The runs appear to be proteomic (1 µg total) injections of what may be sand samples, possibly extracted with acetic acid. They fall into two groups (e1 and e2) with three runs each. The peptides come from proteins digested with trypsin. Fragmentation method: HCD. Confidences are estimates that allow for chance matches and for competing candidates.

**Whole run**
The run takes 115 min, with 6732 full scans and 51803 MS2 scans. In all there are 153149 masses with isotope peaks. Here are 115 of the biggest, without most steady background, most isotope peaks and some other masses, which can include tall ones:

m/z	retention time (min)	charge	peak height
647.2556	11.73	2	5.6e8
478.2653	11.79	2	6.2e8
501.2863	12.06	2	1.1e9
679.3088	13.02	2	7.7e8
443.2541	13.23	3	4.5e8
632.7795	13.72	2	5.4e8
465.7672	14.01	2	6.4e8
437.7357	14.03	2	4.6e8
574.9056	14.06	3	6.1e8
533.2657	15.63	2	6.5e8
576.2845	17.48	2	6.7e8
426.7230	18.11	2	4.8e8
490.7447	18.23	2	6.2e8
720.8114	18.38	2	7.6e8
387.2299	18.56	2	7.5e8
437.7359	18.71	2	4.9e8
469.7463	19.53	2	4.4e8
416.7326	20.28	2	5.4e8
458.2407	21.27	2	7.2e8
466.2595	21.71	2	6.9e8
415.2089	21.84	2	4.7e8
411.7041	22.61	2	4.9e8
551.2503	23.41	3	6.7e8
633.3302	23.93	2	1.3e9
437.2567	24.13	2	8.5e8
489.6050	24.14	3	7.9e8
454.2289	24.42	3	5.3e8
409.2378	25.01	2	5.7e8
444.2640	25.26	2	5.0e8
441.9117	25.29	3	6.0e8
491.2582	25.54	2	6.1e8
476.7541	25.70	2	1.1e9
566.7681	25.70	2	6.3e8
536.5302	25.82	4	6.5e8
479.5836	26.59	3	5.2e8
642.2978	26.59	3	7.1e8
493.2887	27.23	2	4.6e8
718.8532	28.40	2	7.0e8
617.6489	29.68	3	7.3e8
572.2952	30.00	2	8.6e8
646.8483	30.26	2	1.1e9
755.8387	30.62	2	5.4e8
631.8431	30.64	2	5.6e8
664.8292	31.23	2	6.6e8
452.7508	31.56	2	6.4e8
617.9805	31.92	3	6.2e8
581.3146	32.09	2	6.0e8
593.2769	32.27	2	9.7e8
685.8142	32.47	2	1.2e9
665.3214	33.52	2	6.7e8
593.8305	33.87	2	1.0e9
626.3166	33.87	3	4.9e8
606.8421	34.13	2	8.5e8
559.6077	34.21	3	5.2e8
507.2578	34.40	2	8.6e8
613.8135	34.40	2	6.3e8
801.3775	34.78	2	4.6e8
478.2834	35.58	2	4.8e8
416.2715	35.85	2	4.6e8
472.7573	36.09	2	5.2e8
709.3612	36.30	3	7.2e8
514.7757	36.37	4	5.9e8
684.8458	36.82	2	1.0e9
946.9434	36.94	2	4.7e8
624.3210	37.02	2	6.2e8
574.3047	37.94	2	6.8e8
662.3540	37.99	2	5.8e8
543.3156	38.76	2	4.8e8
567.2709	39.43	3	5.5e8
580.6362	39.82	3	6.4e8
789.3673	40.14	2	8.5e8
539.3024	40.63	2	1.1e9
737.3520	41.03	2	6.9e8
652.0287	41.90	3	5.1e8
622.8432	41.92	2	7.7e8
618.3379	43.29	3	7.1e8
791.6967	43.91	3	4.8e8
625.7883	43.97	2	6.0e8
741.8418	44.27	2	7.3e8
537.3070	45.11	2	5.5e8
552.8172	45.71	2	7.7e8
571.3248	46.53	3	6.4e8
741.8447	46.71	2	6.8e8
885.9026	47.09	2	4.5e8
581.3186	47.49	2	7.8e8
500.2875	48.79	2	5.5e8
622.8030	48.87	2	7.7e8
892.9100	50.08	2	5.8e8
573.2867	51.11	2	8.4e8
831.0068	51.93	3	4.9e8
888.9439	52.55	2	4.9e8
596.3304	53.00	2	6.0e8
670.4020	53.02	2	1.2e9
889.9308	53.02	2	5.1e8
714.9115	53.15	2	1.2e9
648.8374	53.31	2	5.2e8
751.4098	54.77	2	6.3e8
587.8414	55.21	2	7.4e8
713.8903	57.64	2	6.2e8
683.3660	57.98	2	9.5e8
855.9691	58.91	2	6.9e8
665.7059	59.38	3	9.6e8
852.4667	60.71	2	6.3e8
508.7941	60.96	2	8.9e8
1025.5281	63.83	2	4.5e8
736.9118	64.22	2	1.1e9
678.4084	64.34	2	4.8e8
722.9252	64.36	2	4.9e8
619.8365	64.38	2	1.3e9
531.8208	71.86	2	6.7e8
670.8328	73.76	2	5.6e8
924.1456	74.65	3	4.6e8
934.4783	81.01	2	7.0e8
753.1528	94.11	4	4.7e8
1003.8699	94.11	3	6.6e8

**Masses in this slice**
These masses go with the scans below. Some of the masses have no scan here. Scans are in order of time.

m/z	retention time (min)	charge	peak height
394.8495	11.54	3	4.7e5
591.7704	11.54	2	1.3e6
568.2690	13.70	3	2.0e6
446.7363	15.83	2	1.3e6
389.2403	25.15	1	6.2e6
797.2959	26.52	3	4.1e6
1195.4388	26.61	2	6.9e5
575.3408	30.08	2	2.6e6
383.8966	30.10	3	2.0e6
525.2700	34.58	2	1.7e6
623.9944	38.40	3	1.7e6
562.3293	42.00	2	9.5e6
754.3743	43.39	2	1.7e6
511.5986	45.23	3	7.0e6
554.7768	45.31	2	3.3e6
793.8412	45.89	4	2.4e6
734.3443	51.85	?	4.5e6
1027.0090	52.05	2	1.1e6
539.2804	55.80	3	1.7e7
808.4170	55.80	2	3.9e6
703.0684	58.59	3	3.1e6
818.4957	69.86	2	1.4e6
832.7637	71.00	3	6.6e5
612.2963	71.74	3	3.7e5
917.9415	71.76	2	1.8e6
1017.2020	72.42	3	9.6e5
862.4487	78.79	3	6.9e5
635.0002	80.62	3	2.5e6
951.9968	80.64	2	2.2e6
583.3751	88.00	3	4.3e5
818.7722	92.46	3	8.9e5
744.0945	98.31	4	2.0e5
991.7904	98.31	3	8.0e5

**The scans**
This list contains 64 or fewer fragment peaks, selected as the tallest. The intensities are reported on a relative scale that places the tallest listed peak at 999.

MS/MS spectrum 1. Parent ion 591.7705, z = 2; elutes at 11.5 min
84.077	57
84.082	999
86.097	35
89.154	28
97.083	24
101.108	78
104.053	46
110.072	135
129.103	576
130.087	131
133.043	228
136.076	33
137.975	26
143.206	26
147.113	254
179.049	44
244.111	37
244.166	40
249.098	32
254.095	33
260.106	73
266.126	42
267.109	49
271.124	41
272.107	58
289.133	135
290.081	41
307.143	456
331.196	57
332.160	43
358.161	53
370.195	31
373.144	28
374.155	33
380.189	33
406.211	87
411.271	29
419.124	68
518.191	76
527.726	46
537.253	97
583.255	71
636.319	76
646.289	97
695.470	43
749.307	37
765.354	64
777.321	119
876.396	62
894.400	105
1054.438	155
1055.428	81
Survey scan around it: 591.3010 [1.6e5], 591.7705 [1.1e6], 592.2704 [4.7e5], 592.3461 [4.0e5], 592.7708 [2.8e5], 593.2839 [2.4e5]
Labelled peaks: imm K-NH3 84.082 | a1 101.108 | imm M 104.053 | y1-H2O 129.103 | y1-NH3 130.087 | imm C(cam) 133.043 | y1 147.113 | int. VC[Carbamidomethyl] 260.106 | b2-H2O 271.124 | b2-NH3 272.107 | b2 289.133 | int. C[Carbamidomethyl]E 290.081 | y2 307.143 | int. EEV 358.161 | y3 406.211 | int. C[Carbamidomethyl]EE 419.124 | int. C[Carbamidomethyl]EEV 518.191 | y8++ 527.726 | y4 537.253 | parent-NH3++ 583.255 | y5 636.319 | b5 646.289 | y6 765.354 | b6 777.321 | b7 876.396 | y7 894.400 | y8 1054.438
ID: KC[Carbamidomethyl]EEVMVC[Carbamidomethyl]K - confident

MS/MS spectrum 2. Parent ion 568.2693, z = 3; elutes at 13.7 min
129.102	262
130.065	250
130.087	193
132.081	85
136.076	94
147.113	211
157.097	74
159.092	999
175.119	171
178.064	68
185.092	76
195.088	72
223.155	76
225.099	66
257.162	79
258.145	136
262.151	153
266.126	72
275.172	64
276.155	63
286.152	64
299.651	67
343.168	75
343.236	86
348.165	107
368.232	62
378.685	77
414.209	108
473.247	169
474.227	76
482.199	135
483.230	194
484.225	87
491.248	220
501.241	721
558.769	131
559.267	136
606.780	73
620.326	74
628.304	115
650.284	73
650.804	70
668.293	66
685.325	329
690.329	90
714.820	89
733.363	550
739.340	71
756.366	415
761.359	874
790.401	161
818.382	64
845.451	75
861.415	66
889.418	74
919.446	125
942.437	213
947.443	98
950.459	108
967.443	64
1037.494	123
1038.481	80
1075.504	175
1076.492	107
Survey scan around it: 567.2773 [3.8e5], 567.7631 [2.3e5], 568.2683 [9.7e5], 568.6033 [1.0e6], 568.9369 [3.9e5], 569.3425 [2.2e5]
Labelled peaks: y1-H2O 129.102 | y1-NH3 130.087 | imm Y 136.076 | y1 147.113 | int. SP-CO 157.097 | imm W 159.092 | int. SP 185.092 | int. GH 195.088 | int. HS 225.099 | y2-H2O 257.162 | y2-NH3 258.145 | int. AGH 266.126 | y2 275.172 | b2 286.152 | b5++ 299.651 | y6++ 343.168 | y7++ 378.685 | b3 414.209 | a4 473.247 | b7++ 474.227 | int. HSEQ 482.199 | b4-H2O 483.230 | y4 491.248 | b4 501.241 | b10++ 606.780 | y5 628.304 | y6-NH3 668.293 | y6 685.325 | b12++ 714.820 | a6 733.363 | y7-NH3 739.340 | y7 756.366 | b6 761.359 | a7 919.446 | y8 942.437 | b7 947.443 | b9 1075.504
ID: REQSPYWAGHSEQK - confident

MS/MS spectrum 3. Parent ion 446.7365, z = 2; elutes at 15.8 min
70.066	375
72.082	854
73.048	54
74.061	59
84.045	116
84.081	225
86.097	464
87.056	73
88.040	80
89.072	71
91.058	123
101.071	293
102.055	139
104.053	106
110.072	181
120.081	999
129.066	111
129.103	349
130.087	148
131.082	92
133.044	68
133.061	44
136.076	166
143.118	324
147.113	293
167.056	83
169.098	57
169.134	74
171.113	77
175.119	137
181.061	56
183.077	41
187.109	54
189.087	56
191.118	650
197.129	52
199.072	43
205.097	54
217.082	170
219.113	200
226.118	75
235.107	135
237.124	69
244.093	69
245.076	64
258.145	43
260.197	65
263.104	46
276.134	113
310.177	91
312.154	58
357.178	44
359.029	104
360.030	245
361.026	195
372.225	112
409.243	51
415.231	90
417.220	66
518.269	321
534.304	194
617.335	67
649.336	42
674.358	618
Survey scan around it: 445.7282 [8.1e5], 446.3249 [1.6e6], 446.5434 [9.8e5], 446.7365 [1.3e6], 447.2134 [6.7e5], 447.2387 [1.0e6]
Labelled peaks: imm V 72.082 | imm T 74.061 | imm Q-NH3 84.045 | imm N 87.056 | imm Q 101.071 | imm F 120.081 | y1 175.119 | a2 191.118 | b2 219.113 | int. GVT 258.145 | b3 276.134 | y3 417.220 | y4 518.269 | y5 617.335 | y6 674.358
ID: AFGVTQNR - confident

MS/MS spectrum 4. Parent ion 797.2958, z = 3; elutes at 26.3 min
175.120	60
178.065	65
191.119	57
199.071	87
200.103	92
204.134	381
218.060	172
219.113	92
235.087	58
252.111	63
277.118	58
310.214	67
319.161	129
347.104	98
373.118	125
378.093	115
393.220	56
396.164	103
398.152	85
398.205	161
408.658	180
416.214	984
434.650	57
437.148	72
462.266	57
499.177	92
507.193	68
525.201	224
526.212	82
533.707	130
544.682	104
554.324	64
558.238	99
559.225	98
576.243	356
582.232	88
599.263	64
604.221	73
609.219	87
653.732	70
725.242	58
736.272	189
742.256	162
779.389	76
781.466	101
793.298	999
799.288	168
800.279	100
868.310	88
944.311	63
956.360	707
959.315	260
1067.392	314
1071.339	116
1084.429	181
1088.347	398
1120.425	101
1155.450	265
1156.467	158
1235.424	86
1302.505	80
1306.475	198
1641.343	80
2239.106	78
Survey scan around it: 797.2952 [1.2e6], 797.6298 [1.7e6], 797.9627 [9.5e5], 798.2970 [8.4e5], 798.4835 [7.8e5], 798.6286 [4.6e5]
Labelled peaks: int. FA-CO 191.119 | int. AQ 200.103 | y2 204.134 | int. GC[Carbamidomethyl] 218.060 | int. FA 219.113 | int. HN 252.111 | int. EF 277.118 | y3 319.161 | int. EGC[Carbamidomethyl] 347.104 | int. C[Carbamidomethyl]PD 373.118 | int. C[Carbamidomethyl]GC[Carbamidomethyl] 378.093 | b4 396.164 | y4-H2O 398.205 | y4 416.214 | int. C[Carbamidomethyl]EF 437.148 | b5-H2O 507.193 | b5 525.201 | y9-H2O++ 533.707 | b10++ 544.682 | y5-H2O 558.238 | y5-NH3 559.225 | y5 576.243 | b6 582.232 | b11-H2O++ 609.219 | b12++ 653.732 | b7-NH3 725.242 | y6 736.272 | b7 742.256 | y7 793.298 | b8 799.288 | y8 956.360 | b9 959.315 | y9-NH3 1067.392 | b10-NH3 1071.339 | y9 1084.429 | b10 1088.347 | y10 1155.450 | b11 1235.424 | y11 1302.505 | b12 1306.475
ID: GSHNEGC[Carbamidomethyl]GC[Carbamidomethyl]EFAQYGC[Carbamidomethyl]C[Carbamidomethyl]PDGK - confident

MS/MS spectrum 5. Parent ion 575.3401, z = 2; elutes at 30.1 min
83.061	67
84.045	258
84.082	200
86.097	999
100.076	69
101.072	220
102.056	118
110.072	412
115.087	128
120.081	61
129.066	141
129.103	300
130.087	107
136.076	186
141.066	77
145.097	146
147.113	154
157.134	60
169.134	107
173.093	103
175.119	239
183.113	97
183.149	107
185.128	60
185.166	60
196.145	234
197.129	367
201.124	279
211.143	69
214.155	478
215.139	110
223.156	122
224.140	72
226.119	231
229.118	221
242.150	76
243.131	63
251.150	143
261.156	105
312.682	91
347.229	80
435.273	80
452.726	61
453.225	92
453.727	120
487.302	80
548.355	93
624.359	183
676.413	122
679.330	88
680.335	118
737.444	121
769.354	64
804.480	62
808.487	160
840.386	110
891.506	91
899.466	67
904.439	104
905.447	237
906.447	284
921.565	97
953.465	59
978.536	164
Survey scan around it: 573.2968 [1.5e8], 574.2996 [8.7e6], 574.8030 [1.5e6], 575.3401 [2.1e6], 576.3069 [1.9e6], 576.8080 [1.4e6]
Labelled peaks: imm E-H2O 84.045 | imm L/I 86.097 | imm Q 101.072 | a1 102.056 | imm H 110.072 | y1 175.119 | a2 201.124 | b2 229.118 | y5++ 312.682 | int. IALH 435.273 | y4 487.302 | y5 624.359 | y6 737.444 | y7 808.487 | y8 921.565
ID: EVIALHQLAR - confident

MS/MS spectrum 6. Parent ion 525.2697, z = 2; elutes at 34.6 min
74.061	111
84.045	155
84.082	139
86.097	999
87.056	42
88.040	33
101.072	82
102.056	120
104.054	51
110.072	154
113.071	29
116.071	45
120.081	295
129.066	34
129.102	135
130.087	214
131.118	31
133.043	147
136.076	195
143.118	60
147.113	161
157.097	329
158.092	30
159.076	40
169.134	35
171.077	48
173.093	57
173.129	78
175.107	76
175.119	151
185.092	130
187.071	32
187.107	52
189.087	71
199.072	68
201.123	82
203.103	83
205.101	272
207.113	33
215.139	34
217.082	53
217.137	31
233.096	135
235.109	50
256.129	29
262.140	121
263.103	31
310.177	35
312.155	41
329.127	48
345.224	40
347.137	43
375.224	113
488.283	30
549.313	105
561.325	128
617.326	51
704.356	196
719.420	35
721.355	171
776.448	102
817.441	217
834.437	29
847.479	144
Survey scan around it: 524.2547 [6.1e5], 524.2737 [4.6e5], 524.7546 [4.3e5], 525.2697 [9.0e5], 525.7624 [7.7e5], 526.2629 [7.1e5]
Labelled peaks: a1 74.061 | imm E-H2O 84.045 | imm L/I 86.097 | imm E 102.056 | imm M 104.054 | y1-NH3 158.092 | y1 175.119 | a2 205.101 | b2 233.096 | y4 488.283 | y5 617.326 | y6 704.356 | y7 817.441
ID: TMLSEELAR - confident
Probably co-isolated: ESLC[Carbamidomethyl]SVLDK (2+), giving y1 147.113 | b2 217.082 | y2 262.140 | y3 375.224 | y5 561.325 | y6 721.355 | y7 834.437

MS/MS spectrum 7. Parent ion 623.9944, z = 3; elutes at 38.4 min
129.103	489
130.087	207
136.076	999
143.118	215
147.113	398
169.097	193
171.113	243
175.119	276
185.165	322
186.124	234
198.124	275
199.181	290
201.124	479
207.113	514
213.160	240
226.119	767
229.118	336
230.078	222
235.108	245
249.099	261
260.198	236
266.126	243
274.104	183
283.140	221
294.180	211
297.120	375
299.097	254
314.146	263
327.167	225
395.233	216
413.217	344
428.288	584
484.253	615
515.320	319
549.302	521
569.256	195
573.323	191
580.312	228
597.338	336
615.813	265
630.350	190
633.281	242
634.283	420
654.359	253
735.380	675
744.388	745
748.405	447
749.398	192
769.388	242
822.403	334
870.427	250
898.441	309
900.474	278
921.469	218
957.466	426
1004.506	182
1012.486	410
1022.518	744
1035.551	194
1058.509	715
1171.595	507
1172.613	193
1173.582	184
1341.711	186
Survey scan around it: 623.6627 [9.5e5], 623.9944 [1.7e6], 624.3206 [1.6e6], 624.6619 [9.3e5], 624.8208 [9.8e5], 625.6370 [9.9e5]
Labelled peaks: y1-H2O 129.103 | y1-NH3 130.087 | y1 147.113 | a2 201.124 | y3++ 207.113 | b2 229.118 | y3 413.217 | y4 484.253 | b6-NH3 569.256 | y6 654.359 | y7 769.388 | y8 870.427 | y9 957.466 | y10 1058.509 | y11 1171.595 | y13 1341.711
ID: IDNSVGIITSTDAVAHEK - confident

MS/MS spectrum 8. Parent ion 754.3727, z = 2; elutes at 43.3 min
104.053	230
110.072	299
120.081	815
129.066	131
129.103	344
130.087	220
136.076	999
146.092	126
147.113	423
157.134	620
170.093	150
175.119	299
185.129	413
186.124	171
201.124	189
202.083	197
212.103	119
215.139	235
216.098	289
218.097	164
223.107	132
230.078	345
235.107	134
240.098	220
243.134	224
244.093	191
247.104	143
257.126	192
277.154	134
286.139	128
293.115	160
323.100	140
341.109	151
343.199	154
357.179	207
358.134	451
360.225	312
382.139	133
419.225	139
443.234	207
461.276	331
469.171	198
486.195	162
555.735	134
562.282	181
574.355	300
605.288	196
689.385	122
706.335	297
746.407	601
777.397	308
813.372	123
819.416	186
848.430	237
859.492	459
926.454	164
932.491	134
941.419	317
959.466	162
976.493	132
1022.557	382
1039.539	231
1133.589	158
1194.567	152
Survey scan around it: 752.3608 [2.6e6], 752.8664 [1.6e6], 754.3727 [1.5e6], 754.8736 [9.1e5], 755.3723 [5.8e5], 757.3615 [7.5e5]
Labelled peaks: y1-H2O 129.103 | y1-NH3 130.087 | imm Y 136.076 | y1 147.113 | a2 202.083 | b2 230.078 | int. LGD 286.139 | b3-NH3 341.109 | y3-NH3 343.199 | b3 358.134 | y3 360.225 | y4 461.276 | b4-NH3 469.171 | b4 486.195 | y5 574.355 | y6 689.385 | y7 746.407 | y8 859.492 | y9 1022.557 | y10-NH3 1133.589
ID: NDQQYLGDLTNVK - confident

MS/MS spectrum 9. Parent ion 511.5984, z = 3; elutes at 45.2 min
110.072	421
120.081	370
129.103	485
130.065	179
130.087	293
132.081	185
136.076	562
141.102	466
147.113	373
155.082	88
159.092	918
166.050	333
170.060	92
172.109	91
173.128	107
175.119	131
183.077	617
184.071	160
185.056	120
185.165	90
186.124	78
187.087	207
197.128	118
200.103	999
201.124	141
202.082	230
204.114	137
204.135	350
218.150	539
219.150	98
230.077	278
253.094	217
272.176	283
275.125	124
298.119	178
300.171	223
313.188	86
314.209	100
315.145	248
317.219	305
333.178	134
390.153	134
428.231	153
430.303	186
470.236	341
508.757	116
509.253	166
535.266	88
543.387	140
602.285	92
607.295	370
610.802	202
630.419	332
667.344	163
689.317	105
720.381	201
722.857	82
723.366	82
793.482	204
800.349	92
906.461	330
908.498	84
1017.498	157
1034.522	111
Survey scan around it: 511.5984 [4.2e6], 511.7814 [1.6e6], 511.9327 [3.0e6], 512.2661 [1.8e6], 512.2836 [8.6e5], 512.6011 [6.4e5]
Labelled peaks: imm H 110.072 | y1-H2O 129.103 | y1-NH3 130.087 | y1 147.113 | imm W 159.092 | a2 172.109 | b2-NH3 183.077 | b2 200.103 | y2-NH3 201.124 | y2 218.150 | int. HD 253.094 | int. LW-CO 272.176 | int. HH 275.125 | int. LW 300.171 | b3 313.188 | int. WQ 315.145 | y3 333.178 | int. HHD 390.153 | int. QLW 428.231 | y4 470.236 | y8-H2O++ 508.757 | y8-NH3++ 509.253 | y9-NH3++ 602.285 | y5 607.295 | y9++ 610.802 | y10++ 667.344 | y6 720.381 | y11-NH3++ 722.857 | y7 906.461 | y8-NH3 1017.498 | y8 1034.522
ID: AQLWQWLHHDAK - confident
Probably co-isolated: NDYSLLLGK (2+), giving y2 204.135 | b2 230.077 | y3 317.219 | y4 430.303 | y5 543.387 | y6 630.419 | y7 793.482

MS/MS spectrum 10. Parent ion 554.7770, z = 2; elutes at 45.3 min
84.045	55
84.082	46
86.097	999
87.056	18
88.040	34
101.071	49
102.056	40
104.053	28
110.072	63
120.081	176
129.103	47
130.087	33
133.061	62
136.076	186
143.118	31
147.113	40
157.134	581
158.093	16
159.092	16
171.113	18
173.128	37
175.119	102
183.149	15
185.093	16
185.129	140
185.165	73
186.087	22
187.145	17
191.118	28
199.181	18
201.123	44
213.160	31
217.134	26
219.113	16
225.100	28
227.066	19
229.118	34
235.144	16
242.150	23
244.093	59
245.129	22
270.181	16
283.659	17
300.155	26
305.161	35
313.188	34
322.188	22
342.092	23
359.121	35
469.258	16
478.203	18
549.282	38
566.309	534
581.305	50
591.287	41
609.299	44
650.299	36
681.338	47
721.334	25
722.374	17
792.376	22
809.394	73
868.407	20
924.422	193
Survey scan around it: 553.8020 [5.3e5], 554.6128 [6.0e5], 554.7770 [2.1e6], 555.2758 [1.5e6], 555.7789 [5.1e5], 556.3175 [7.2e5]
Labelled peaks: imm Q-NH3 84.045 | imm L/I 86.097 | imm D 88.040 | imm Q 101.071 | imm F 120.081 | a2 157.134 | y1-NH3 158.093 | y1 175.119 | b2 185.129 | int. ID-CO 201.123 | int. PF-CO 217.134 | int. ID 229.118 | int. DQ 244.093 | int. PF 245.129 | y4++ 283.659 | b3 300.155 | y2-NH3 305.161 | y2 322.188 | int. DQD 359.121 | y3 469.258 | y4-NH3 549.282 | y4 566.309 | y5 681.338 | y6-NH3 792.376 | y6 809.394 | y7 924.422
ID: AIDQDPFFR - confident

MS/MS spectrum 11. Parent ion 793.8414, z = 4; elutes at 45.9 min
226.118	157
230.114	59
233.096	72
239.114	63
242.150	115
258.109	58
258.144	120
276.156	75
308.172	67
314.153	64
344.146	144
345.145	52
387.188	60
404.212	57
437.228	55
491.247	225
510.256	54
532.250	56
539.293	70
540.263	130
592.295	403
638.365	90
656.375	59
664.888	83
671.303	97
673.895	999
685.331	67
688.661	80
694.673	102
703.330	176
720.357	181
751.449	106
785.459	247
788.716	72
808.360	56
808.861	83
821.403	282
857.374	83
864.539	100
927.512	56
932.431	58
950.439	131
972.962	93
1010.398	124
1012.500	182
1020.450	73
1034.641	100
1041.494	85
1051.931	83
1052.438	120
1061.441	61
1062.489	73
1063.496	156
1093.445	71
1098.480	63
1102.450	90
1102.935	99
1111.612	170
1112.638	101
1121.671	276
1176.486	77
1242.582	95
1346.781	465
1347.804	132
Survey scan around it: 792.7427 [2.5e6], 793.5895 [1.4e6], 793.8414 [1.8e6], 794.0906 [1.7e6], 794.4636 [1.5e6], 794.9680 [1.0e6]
Labelled peaks: b2 233.096 | y2-H2O 258.144 | y2 276.156 | int. VAH 308.172 | b3-H2O 314.153 | y3-NH3 387.188 | y3 404.212 | y4 491.247 | b5 540.263 | y5 592.295 | b6 671.303 | y6-NH3 703.330 | y6 720.357 | b13++ 808.360 | b13++ isotope 808.861 | y7 821.403 | b7 857.374 | y8-H2O 932.431 | y8 950.439 | b16++ 1010.398 | b8 1020.450 | b17-H2O++ 1051.931 | b17-H2O++ isotope 1052.438 | b18-H2O++ 1102.450
ID: MTVAHMWYDETIHEC[Carbamidomethyl]DTTETQTSQEK picked at isotope +1 - confident

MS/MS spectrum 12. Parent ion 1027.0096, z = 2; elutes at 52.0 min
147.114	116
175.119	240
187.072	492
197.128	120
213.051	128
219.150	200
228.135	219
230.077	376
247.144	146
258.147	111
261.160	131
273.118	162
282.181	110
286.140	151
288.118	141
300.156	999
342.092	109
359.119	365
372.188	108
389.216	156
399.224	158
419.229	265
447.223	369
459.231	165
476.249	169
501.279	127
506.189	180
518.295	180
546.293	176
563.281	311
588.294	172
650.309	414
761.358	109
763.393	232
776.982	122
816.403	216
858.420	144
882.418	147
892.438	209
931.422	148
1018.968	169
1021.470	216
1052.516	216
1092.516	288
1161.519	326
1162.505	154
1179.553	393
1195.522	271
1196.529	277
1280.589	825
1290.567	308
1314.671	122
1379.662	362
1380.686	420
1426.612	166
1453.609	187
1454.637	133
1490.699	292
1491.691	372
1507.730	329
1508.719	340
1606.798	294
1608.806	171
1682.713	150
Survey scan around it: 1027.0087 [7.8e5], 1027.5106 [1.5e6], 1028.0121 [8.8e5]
Labelled peaks: y1 147.114 | b2 187.072 | int. FV-CO 219.150 | int. VQ 228.135 | int. FV 247.144 | y2-NH3 258.147 | int. LF 261.160 | int. SAE 288.118 | b3 300.156 | y3-NH3 372.188 | y3 389.216 | a4 419.229 | b4 447.223 | y4 476.249 | a5 518.295 | b5 546.293 | y5 563.281 | y6 650.309 | y7 763.393 | y8 892.438 | y9 1021.470 | y10 1092.516 | y11-NH3 1162.505 | y11 1179.553 | y12 1280.589 | y13 1379.662 | y14-NH3 1490.699 | y14-NH3 isotope 1491.691 | y14 1507.730 | y15 1606.798
ID: GELFVQVTSAEELSSSNQK - confident

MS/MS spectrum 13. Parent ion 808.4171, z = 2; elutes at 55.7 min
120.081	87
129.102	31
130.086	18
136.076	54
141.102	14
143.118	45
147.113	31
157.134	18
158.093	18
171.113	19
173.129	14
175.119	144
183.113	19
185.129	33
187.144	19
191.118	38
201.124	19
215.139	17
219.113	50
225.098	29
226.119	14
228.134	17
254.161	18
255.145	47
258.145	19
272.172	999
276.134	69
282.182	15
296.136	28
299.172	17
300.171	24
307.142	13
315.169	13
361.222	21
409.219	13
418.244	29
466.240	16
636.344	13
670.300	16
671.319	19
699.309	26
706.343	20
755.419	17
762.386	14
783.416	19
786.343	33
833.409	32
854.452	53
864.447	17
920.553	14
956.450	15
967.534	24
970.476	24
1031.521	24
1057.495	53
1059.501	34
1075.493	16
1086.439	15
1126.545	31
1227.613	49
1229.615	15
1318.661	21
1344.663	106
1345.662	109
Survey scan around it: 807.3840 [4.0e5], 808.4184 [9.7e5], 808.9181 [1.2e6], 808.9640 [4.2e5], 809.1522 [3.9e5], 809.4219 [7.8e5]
Labelled peaks: imm F 120.081 | int. GI-CO 143.118 | int. AL-CO 157.134 | y1-NH3 158.093 | int. GI 171.113 | int. IS-CO 173.129 | y1 175.119 | int. IS-H2O 183.113 | int. AL 185.129 | a2 191.118 | int. IS 201.124 | b2 219.113 | int. SH 225.098 | int. GIG 228.134 | y2-H2O 254.161 | y2-NH3 255.145 | int. GIS 258.145 | y2 272.172 | b3 276.134 | int. SHA 296.136 | int. AGIG 299.172 | int. ISHA 409.219 | a8 755.419 | y6 762.386 | b8 783.416 | y7 833.409 | b9 854.452 | b10 967.534 | y8 970.476 | y11 1227.613 | b13 1344.663 | b13 isotope 1345.662
ID: FAGIGISHALFDDPR - confident

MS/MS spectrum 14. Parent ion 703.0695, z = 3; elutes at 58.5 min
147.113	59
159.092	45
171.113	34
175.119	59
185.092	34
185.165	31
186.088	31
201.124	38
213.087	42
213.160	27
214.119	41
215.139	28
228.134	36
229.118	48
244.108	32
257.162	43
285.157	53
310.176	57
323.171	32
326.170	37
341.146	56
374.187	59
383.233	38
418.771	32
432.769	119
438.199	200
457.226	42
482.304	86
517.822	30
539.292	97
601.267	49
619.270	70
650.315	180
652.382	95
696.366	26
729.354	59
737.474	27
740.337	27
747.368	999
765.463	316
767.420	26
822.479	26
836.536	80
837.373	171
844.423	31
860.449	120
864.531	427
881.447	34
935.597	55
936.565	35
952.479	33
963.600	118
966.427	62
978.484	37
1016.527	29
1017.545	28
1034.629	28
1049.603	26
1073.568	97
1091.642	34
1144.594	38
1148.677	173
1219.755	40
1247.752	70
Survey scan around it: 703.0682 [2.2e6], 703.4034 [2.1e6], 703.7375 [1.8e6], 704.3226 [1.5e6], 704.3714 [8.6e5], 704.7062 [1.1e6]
Labelled peaks: y1 147.113 | b2 171.113 | int. PD-CO 185.092 | int. LV-CO 185.165 | int. AGG 186.088 | int. DI-CO 201.124 | int. PD 213.087 | int. LV 213.160 | int. GGV 214.119 | int. VAG 228.134 | int. DI 229.118 | int. VAGG 285.157 | y2 310.176 | int. PPQ 323.171 | int. PDI 326.170 | int. PQD 341.146 | y6++ 374.187 | b7++ 383.233 | b8++ 432.769 | int. PPQD 438.199 | b9++ 482.304 | b10++ 517.822 | b5 539.292 | y5 650.315 | b6 652.382 | y6-H2O 729.354 | y6 747.368 | b7 765.463 | a8 836.536 | y7 860.449 | b8 864.531 | b9 963.600 | b10 1034.629 | y10 1073.568 | y11 1144.594 | b12 1148.677 | a13 1219.755 | b13 1247.752
ID: LGRPDILVVAGGVIPPQDYK - confident

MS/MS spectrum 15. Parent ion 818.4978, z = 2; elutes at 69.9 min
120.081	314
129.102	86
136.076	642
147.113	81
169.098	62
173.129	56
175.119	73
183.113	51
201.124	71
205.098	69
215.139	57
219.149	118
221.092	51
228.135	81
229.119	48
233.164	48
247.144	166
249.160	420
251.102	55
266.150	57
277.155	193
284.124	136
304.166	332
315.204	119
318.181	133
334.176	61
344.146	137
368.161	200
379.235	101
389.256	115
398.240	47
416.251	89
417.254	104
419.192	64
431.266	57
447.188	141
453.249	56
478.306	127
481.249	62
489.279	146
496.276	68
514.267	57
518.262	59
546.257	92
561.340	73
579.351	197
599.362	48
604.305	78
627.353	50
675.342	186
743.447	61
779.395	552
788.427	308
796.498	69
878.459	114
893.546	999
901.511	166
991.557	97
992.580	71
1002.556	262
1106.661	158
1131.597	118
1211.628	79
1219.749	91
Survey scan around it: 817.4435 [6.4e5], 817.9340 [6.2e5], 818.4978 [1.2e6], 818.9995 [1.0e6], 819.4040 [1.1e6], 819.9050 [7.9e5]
Labelled peaks: imm F 120.081 | y1-H2O 129.102 | y1 147.113 | y2-NH3 201.124 | a2 219.149 | b2 247.144 | int. PPA 266.150 | b3 304.166 | y3 315.204 | int. FGL 318.181 | int. PPAL 379.235 | a4 389.256 | y4-H2O 398.240 | y4 416.251 | b4 417.254 | int. FGLL 431.266 | int. PPALV 478.306 | int. PPALVT 579.351 | b6-NH3 627.353 | b7 743.447 | y8 796.498 | y9 893.546 | b10-NH3 991.557 | y11 1106.661 | y12 1219.749
ID: VFGLLNVPPALVTPAK - confident
Probably co-isolated: LDDYETILADLNSR (2+), giving y1 175.119 | b2 229.119 | b3 344.146 | y4 489.279 | y5 604.305 | y6 675.342 | y7 788.427 | y8 901.511 | y9 1002.556 | y10 1131.597

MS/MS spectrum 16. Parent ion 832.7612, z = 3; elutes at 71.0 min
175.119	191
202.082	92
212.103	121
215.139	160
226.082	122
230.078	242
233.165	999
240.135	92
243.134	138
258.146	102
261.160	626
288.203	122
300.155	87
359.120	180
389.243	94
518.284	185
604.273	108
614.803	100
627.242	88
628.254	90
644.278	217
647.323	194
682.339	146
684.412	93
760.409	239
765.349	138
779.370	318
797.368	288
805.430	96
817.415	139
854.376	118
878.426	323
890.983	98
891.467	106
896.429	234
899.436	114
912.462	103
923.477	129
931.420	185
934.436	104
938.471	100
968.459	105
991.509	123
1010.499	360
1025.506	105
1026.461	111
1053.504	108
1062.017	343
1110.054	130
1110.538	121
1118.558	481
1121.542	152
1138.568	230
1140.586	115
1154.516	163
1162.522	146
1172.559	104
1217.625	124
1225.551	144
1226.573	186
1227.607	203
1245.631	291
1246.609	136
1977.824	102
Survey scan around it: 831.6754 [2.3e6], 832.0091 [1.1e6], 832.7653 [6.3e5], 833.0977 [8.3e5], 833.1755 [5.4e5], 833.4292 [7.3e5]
Labelled peaks: int. NS 202.082 | int. PN 212.103 | int. IT 215.139 | a2 233.165 | int. IE 243.134 | y2-H2O 258.146 | b2 261.160 | y3 389.243 | y4 518.284 | b11-NH3++ 614.803 | y5 647.323 | y6 760.409 | y7 923.477 | y8 1010.499 | y18-NH3++ 1053.504 | y18++ 1062.017 | y19-NH3++ 1110.054 | y19++ 1118.558 | y9-NH3 1121.542 | y9 1138.568 | b10-H2O 1140.586 | a11 1217.625 | b11-H2O 1227.607 | b11 1245.631
ID: FLITDRPNNSSIQSYIEELEK - confident

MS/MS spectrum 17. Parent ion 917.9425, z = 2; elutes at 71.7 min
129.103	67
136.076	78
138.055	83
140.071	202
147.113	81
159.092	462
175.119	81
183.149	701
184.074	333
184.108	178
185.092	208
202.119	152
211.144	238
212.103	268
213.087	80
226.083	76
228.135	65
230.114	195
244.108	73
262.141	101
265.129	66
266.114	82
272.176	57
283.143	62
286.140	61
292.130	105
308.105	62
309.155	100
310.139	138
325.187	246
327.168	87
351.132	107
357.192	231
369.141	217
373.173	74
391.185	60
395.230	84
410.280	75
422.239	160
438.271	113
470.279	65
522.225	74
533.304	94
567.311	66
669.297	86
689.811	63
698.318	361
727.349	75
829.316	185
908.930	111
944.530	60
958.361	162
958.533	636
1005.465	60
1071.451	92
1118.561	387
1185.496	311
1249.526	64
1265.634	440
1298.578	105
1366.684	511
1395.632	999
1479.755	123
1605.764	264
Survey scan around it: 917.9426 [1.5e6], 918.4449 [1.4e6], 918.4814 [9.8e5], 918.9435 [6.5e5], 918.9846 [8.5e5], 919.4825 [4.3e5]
Labelled peaks: y1-H2O 129.103 | y1 147.113 | a2 202.119 | b2-H2O 212.103 | b2-NH3 213.087 | b2 230.114 | y2 262.141 | b3-H2O 309.155 | b3-NH3 310.139 | int. PLN 325.187 | b3 327.168 | y3-H2O 373.173 | y3 391.185 | b4-H2O 422.239 | int. IPLN 438.271 | y4 522.225 | int. PLNIE 567.311 | y5 669.297 | y11-NH3++ 689.811 | y11++ 698.318 | int. PLNIEC[Carbamidomethyl] 727.349 | y6 829.316 | parent-H2O++ 908.930 | y7 958.361 | y8 1071.451 | y9 1185.496 | y10 1298.578 | y11 1395.632 | y13 1605.764
ID: QTPIPLNIEC[Carbamidomethyl]FMEDK - confident

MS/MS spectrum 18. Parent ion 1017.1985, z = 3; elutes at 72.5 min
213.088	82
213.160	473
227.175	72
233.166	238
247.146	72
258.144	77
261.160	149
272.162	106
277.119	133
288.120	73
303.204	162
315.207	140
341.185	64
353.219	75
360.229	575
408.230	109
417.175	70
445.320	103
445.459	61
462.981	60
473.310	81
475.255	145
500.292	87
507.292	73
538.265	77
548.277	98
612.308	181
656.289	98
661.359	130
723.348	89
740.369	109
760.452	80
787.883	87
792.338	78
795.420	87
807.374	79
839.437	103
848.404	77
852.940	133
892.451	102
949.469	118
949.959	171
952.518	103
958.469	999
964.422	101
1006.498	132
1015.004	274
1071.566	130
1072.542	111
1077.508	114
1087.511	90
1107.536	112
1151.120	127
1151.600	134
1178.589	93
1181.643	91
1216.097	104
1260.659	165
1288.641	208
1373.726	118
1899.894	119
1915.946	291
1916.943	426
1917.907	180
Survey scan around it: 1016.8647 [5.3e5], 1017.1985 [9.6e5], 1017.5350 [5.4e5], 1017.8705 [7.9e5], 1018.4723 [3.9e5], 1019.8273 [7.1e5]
Labelled peaks: int. PD 213.088 | b2 213.160 | int. LL 227.175 | int. FI-CO 233.166 | int. VF 247.146 | int. FI 261.160 | int. SAL 272.162 | int. FE 277.119 | int. ESA 288.120 | y3 303.204 | b3 360.229 | int. FIF 408.230 | a4 445.320 | b4 473.310 | y5 475.255 | y6 612.308 | int. PDNSEL 656.289 | y7-NH3 723.348 | y7 740.369 | y15++ 795.420 | y8 839.437 | y18-H2O++ 949.469 | y18-NH3++ 949.959 | y9 952.518 | y18++ 958.469 | y19-NH3++ 1006.498 | y19++ 1015.004 | y20++ 1071.566 | y10-NH3 1072.542 | y12 1260.659 | y24++ 1288.641 | y13 1373.726 | y18 1915.946 | y18 isotope 1916.943
ID: IVFIFESALLPDNSELGNHLVQHGDGVK picked at isotope +1 - confident

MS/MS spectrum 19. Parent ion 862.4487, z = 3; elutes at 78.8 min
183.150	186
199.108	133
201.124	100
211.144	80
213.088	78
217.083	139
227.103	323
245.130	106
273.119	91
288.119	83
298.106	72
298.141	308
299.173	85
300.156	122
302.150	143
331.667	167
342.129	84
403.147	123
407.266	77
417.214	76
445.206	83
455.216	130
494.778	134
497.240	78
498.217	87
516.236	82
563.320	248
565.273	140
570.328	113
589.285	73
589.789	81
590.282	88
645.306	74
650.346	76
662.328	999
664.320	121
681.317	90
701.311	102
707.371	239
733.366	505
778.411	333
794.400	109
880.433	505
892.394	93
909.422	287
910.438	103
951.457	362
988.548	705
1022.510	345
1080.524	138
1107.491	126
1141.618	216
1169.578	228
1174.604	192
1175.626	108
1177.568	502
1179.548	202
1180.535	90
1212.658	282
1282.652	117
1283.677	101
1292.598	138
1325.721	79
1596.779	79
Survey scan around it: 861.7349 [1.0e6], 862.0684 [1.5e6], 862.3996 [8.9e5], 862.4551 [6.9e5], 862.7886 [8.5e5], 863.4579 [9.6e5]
Labelled peaks: y2-NH3 201.124 | int. LQG 299.173 | int. PFTA 417.214 | b8++ 455.216 | y10++ 494.778 | y5 563.320 | y6 650.346 | b6 681.317 | y7 707.371 | y8 778.411 | b7 794.400 | b8-NH3 892.394 | b8 909.422 | y10 988.548 | b9 1022.510 | b10 1169.578 | y12 1174.604 | y23++ 1212.658 | b11 1282.652 | b14 1596.779
ID: C[Carbamidomethyl]VGNHLIDIFLQGEPIAGSPFTAK picked at isotope +1 - confident

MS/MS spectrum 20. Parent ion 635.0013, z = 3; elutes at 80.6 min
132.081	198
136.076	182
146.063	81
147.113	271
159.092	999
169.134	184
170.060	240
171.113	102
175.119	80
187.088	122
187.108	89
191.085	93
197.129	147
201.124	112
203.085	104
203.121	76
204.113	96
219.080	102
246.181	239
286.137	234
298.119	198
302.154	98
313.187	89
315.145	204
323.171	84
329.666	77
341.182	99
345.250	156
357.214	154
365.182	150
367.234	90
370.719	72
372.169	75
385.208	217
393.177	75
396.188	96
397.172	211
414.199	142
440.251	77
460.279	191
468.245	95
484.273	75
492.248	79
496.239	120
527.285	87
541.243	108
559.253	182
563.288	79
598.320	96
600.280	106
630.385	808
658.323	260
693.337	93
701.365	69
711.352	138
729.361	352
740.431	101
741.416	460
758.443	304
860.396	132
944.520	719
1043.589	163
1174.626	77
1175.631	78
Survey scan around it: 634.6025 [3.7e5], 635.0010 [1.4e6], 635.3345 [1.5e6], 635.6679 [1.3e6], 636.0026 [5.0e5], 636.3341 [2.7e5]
Labelled peaks: y1 147.113 | imm W 159.092 | int. PV-CO 169.134 | int. VA 171.113 | a2 191.085 | int. PV 197.129 | int. AM 203.085 | b2 219.080 | y2 246.181 | int. VAM 302.154 | int. WQ 315.145 | int. SGPV 341.182 | y3 345.250 | int. PVVA 367.234 | y7-H2O++ 370.719 | int. WQG 372.169 | int. GLDV 385.208 | int. QGLD 414.199 | y4 460.279 | b6-H2O 541.243 | b6 559.253 | y6 630.385 | b7 658.323 | a8 701.365 | b8-H2O 711.352 | b8 729.361 | y7-H2O 740.431 | y7-NH3 741.416 | y7 758.443 | b9 860.396 | y8 944.520 | y9 1043.589 | y10 1174.626 | y10 isotope 1175.631
ID: MSSGPVVAMVWQGLDVVK - confident

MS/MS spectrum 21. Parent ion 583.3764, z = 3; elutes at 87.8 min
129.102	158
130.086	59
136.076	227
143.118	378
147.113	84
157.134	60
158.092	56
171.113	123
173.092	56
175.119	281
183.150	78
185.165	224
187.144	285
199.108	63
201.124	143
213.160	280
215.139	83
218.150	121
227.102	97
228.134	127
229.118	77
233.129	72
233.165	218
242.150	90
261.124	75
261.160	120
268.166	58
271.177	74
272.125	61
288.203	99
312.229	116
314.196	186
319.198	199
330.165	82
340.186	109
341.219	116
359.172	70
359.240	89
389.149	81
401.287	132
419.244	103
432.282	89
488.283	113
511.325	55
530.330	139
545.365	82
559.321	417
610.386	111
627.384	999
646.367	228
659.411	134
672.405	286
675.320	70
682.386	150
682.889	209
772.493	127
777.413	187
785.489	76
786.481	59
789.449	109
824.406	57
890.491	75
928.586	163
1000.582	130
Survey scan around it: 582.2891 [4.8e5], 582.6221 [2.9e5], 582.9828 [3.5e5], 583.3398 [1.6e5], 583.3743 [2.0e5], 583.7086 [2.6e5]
Labelled peaks: y1-H2O 129.102 | y1-NH3 130.086 | y1 147.113 | a2 185.165 | y2-NH3 201.124 | b2 213.160 | y2 218.150 | int. GPI 268.166 | b3 312.229 | y3 319.198 | int. LNL 341.219 | y4 432.282 | y5 545.365 | y6 659.411 | y7 772.493 | y9 928.586
ID: VLVLGAGPIGVLNLITAK - confident
Probably co-isolated: IQC[Carbamidomethyl]IDISMILAEAIR (3+), giving y1 175.119 | b2 242.150 | y2 288.203 | y3 359.240 | y4 488.283 | y5 559.321 | y6 672.405 | y7 785.489

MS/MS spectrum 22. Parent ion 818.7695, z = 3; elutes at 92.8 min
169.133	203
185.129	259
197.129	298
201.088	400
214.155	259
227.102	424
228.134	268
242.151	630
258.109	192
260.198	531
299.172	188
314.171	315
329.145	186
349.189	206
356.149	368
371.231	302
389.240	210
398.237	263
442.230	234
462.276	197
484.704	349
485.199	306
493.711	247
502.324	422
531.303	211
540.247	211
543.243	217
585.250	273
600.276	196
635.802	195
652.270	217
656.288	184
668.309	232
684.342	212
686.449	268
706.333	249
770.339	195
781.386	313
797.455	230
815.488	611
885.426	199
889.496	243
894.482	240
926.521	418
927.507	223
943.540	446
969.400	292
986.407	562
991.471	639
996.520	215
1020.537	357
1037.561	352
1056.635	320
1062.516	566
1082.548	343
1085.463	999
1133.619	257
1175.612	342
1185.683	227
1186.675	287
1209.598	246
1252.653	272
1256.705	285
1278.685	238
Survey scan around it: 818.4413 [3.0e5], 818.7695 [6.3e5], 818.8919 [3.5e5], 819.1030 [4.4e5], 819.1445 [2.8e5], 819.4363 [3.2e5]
Labelled peaks: a2 214.155 | b2 242.151 | y3 349.189 | b7-H2O++ 371.231 | y4 462.276 | b5-H2O 531.303 | y6 706.333 | b8-NH3 889.496 | y9 991.471 | b18++ 996.520 | b9-NH3 1020.537 | b9 1037.561 | y10 1062.516 | b10-NH3 1133.619 | y11 1175.612 | b11 1278.685
ID: QIAVHPIFMIQIAGDLEDLAMK picked at isotope +1 - fairly confident

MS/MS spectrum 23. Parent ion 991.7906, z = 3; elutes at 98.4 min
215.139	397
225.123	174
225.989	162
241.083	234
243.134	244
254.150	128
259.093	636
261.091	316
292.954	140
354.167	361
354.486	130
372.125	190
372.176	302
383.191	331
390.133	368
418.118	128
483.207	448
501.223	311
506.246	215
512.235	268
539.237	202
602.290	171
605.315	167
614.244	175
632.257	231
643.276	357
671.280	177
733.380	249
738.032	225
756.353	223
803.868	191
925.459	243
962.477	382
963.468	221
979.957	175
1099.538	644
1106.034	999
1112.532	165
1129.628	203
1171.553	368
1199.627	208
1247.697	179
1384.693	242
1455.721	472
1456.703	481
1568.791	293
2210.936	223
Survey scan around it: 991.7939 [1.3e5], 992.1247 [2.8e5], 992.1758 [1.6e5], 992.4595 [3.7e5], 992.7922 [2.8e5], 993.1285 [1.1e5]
Labelled peaks: a2 215.139 | b2-H2O 225.123 | int. EE-H2O 241.083 | b2 243.134 | int. PGV 254.150 | int. EE 259.093 | int. EM 261.091 | b3-H2O 354.167 | int. EEM-H2O 372.125 | b3 372.176 | int. PGVE 383.191 | int. EEM 390.133 | b4-H2O 483.207 | b4 501.223 | y4 506.246 | int. PGVEE 512.235 | y5 605.315 | b5-H2O 614.244 | b5 632.257 | int. PGVEEM 643.276 | y6 733.380 | y9 962.477 | y10 1099.538 | y21++ 1106.034 | y22++ 1171.553 | y14 1455.721 | y15 1568.791
ID: ELEEMMPGVEEMIADAVHSAAQVEETK - confident

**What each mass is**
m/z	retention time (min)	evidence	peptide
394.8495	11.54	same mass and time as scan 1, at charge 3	KC[Carbamidomethyl]EEVMVC[Carbamidomethyl]K
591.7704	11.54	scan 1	KC[Carbamidomethyl]EEVMVC[Carbamidomethyl]K
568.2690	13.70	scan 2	REQSPYWAGHSEQK
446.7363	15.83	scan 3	AFGVTQNR
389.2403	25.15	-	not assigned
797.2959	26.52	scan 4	GSHNEGC[Carbamidomethyl]GC[Carbamidomethyl]EFAQYGC[Carbamidomethyl]C[Carbamidomethyl]PDGK
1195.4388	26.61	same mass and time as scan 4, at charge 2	GSHNEGC[Carbamidomethyl]GC[Carbamidomethyl]EFAQYGC[Carbamidomethyl]C[Carbamidomethyl]PDGK
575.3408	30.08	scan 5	EVIALHQLAR
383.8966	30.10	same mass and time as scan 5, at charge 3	EVIALHQLAR
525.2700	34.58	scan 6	TMLSEELAR
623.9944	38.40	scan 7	IDNSVGIITSTDAVAHEK
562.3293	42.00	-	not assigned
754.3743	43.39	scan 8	NDQQYLGDLTNVK
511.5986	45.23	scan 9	AQLWQWLHHDAK
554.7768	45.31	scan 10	AIDQDPFFR
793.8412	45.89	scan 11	MTVAHMWYDETIHEC[Carbamidomethyl]DTTETQTSQEK picked at isotope +1
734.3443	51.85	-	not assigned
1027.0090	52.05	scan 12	GELFVQVTSAEELSSSNQK
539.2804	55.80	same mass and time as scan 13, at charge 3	FAGIGISHALFDDPR
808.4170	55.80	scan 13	FAGIGISHALFDDPR
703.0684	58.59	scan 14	LGRPDILVVAGGVIPPQDYK
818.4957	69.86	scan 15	VFGLLNVPPALVTPAK
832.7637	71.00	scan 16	FLITDRPNNSSIQSYIEELEK
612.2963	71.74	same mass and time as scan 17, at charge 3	QTPIPLNIEC[Carbamidomethyl]FMEDK
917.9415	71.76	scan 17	QTPIPLNIEC[Carbamidomethyl]FMEDK
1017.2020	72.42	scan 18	IVFIFESALLPDNSELGNHLVQHGDGVK picked at isotope +1
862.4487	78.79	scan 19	C[Carbamidomethyl]VGNHLIDIFLQGEPIAGSPFTAK picked at isotope +1
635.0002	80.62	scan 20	MSSGPVVAMVWQGLDVVK
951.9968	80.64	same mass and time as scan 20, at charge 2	MSSGPVVAMVWQGLDVVK
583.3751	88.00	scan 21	VLVLGAGPIGVLNLITAK
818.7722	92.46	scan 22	QIAVHPIFMIQIAGDLEDLAMK picked at isotope +1
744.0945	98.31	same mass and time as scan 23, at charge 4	ELEEMMPGVEEMIADAVHSAAQVEETK
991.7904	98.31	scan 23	ELEEMMPGVEEMIADAVHSAAQVEETK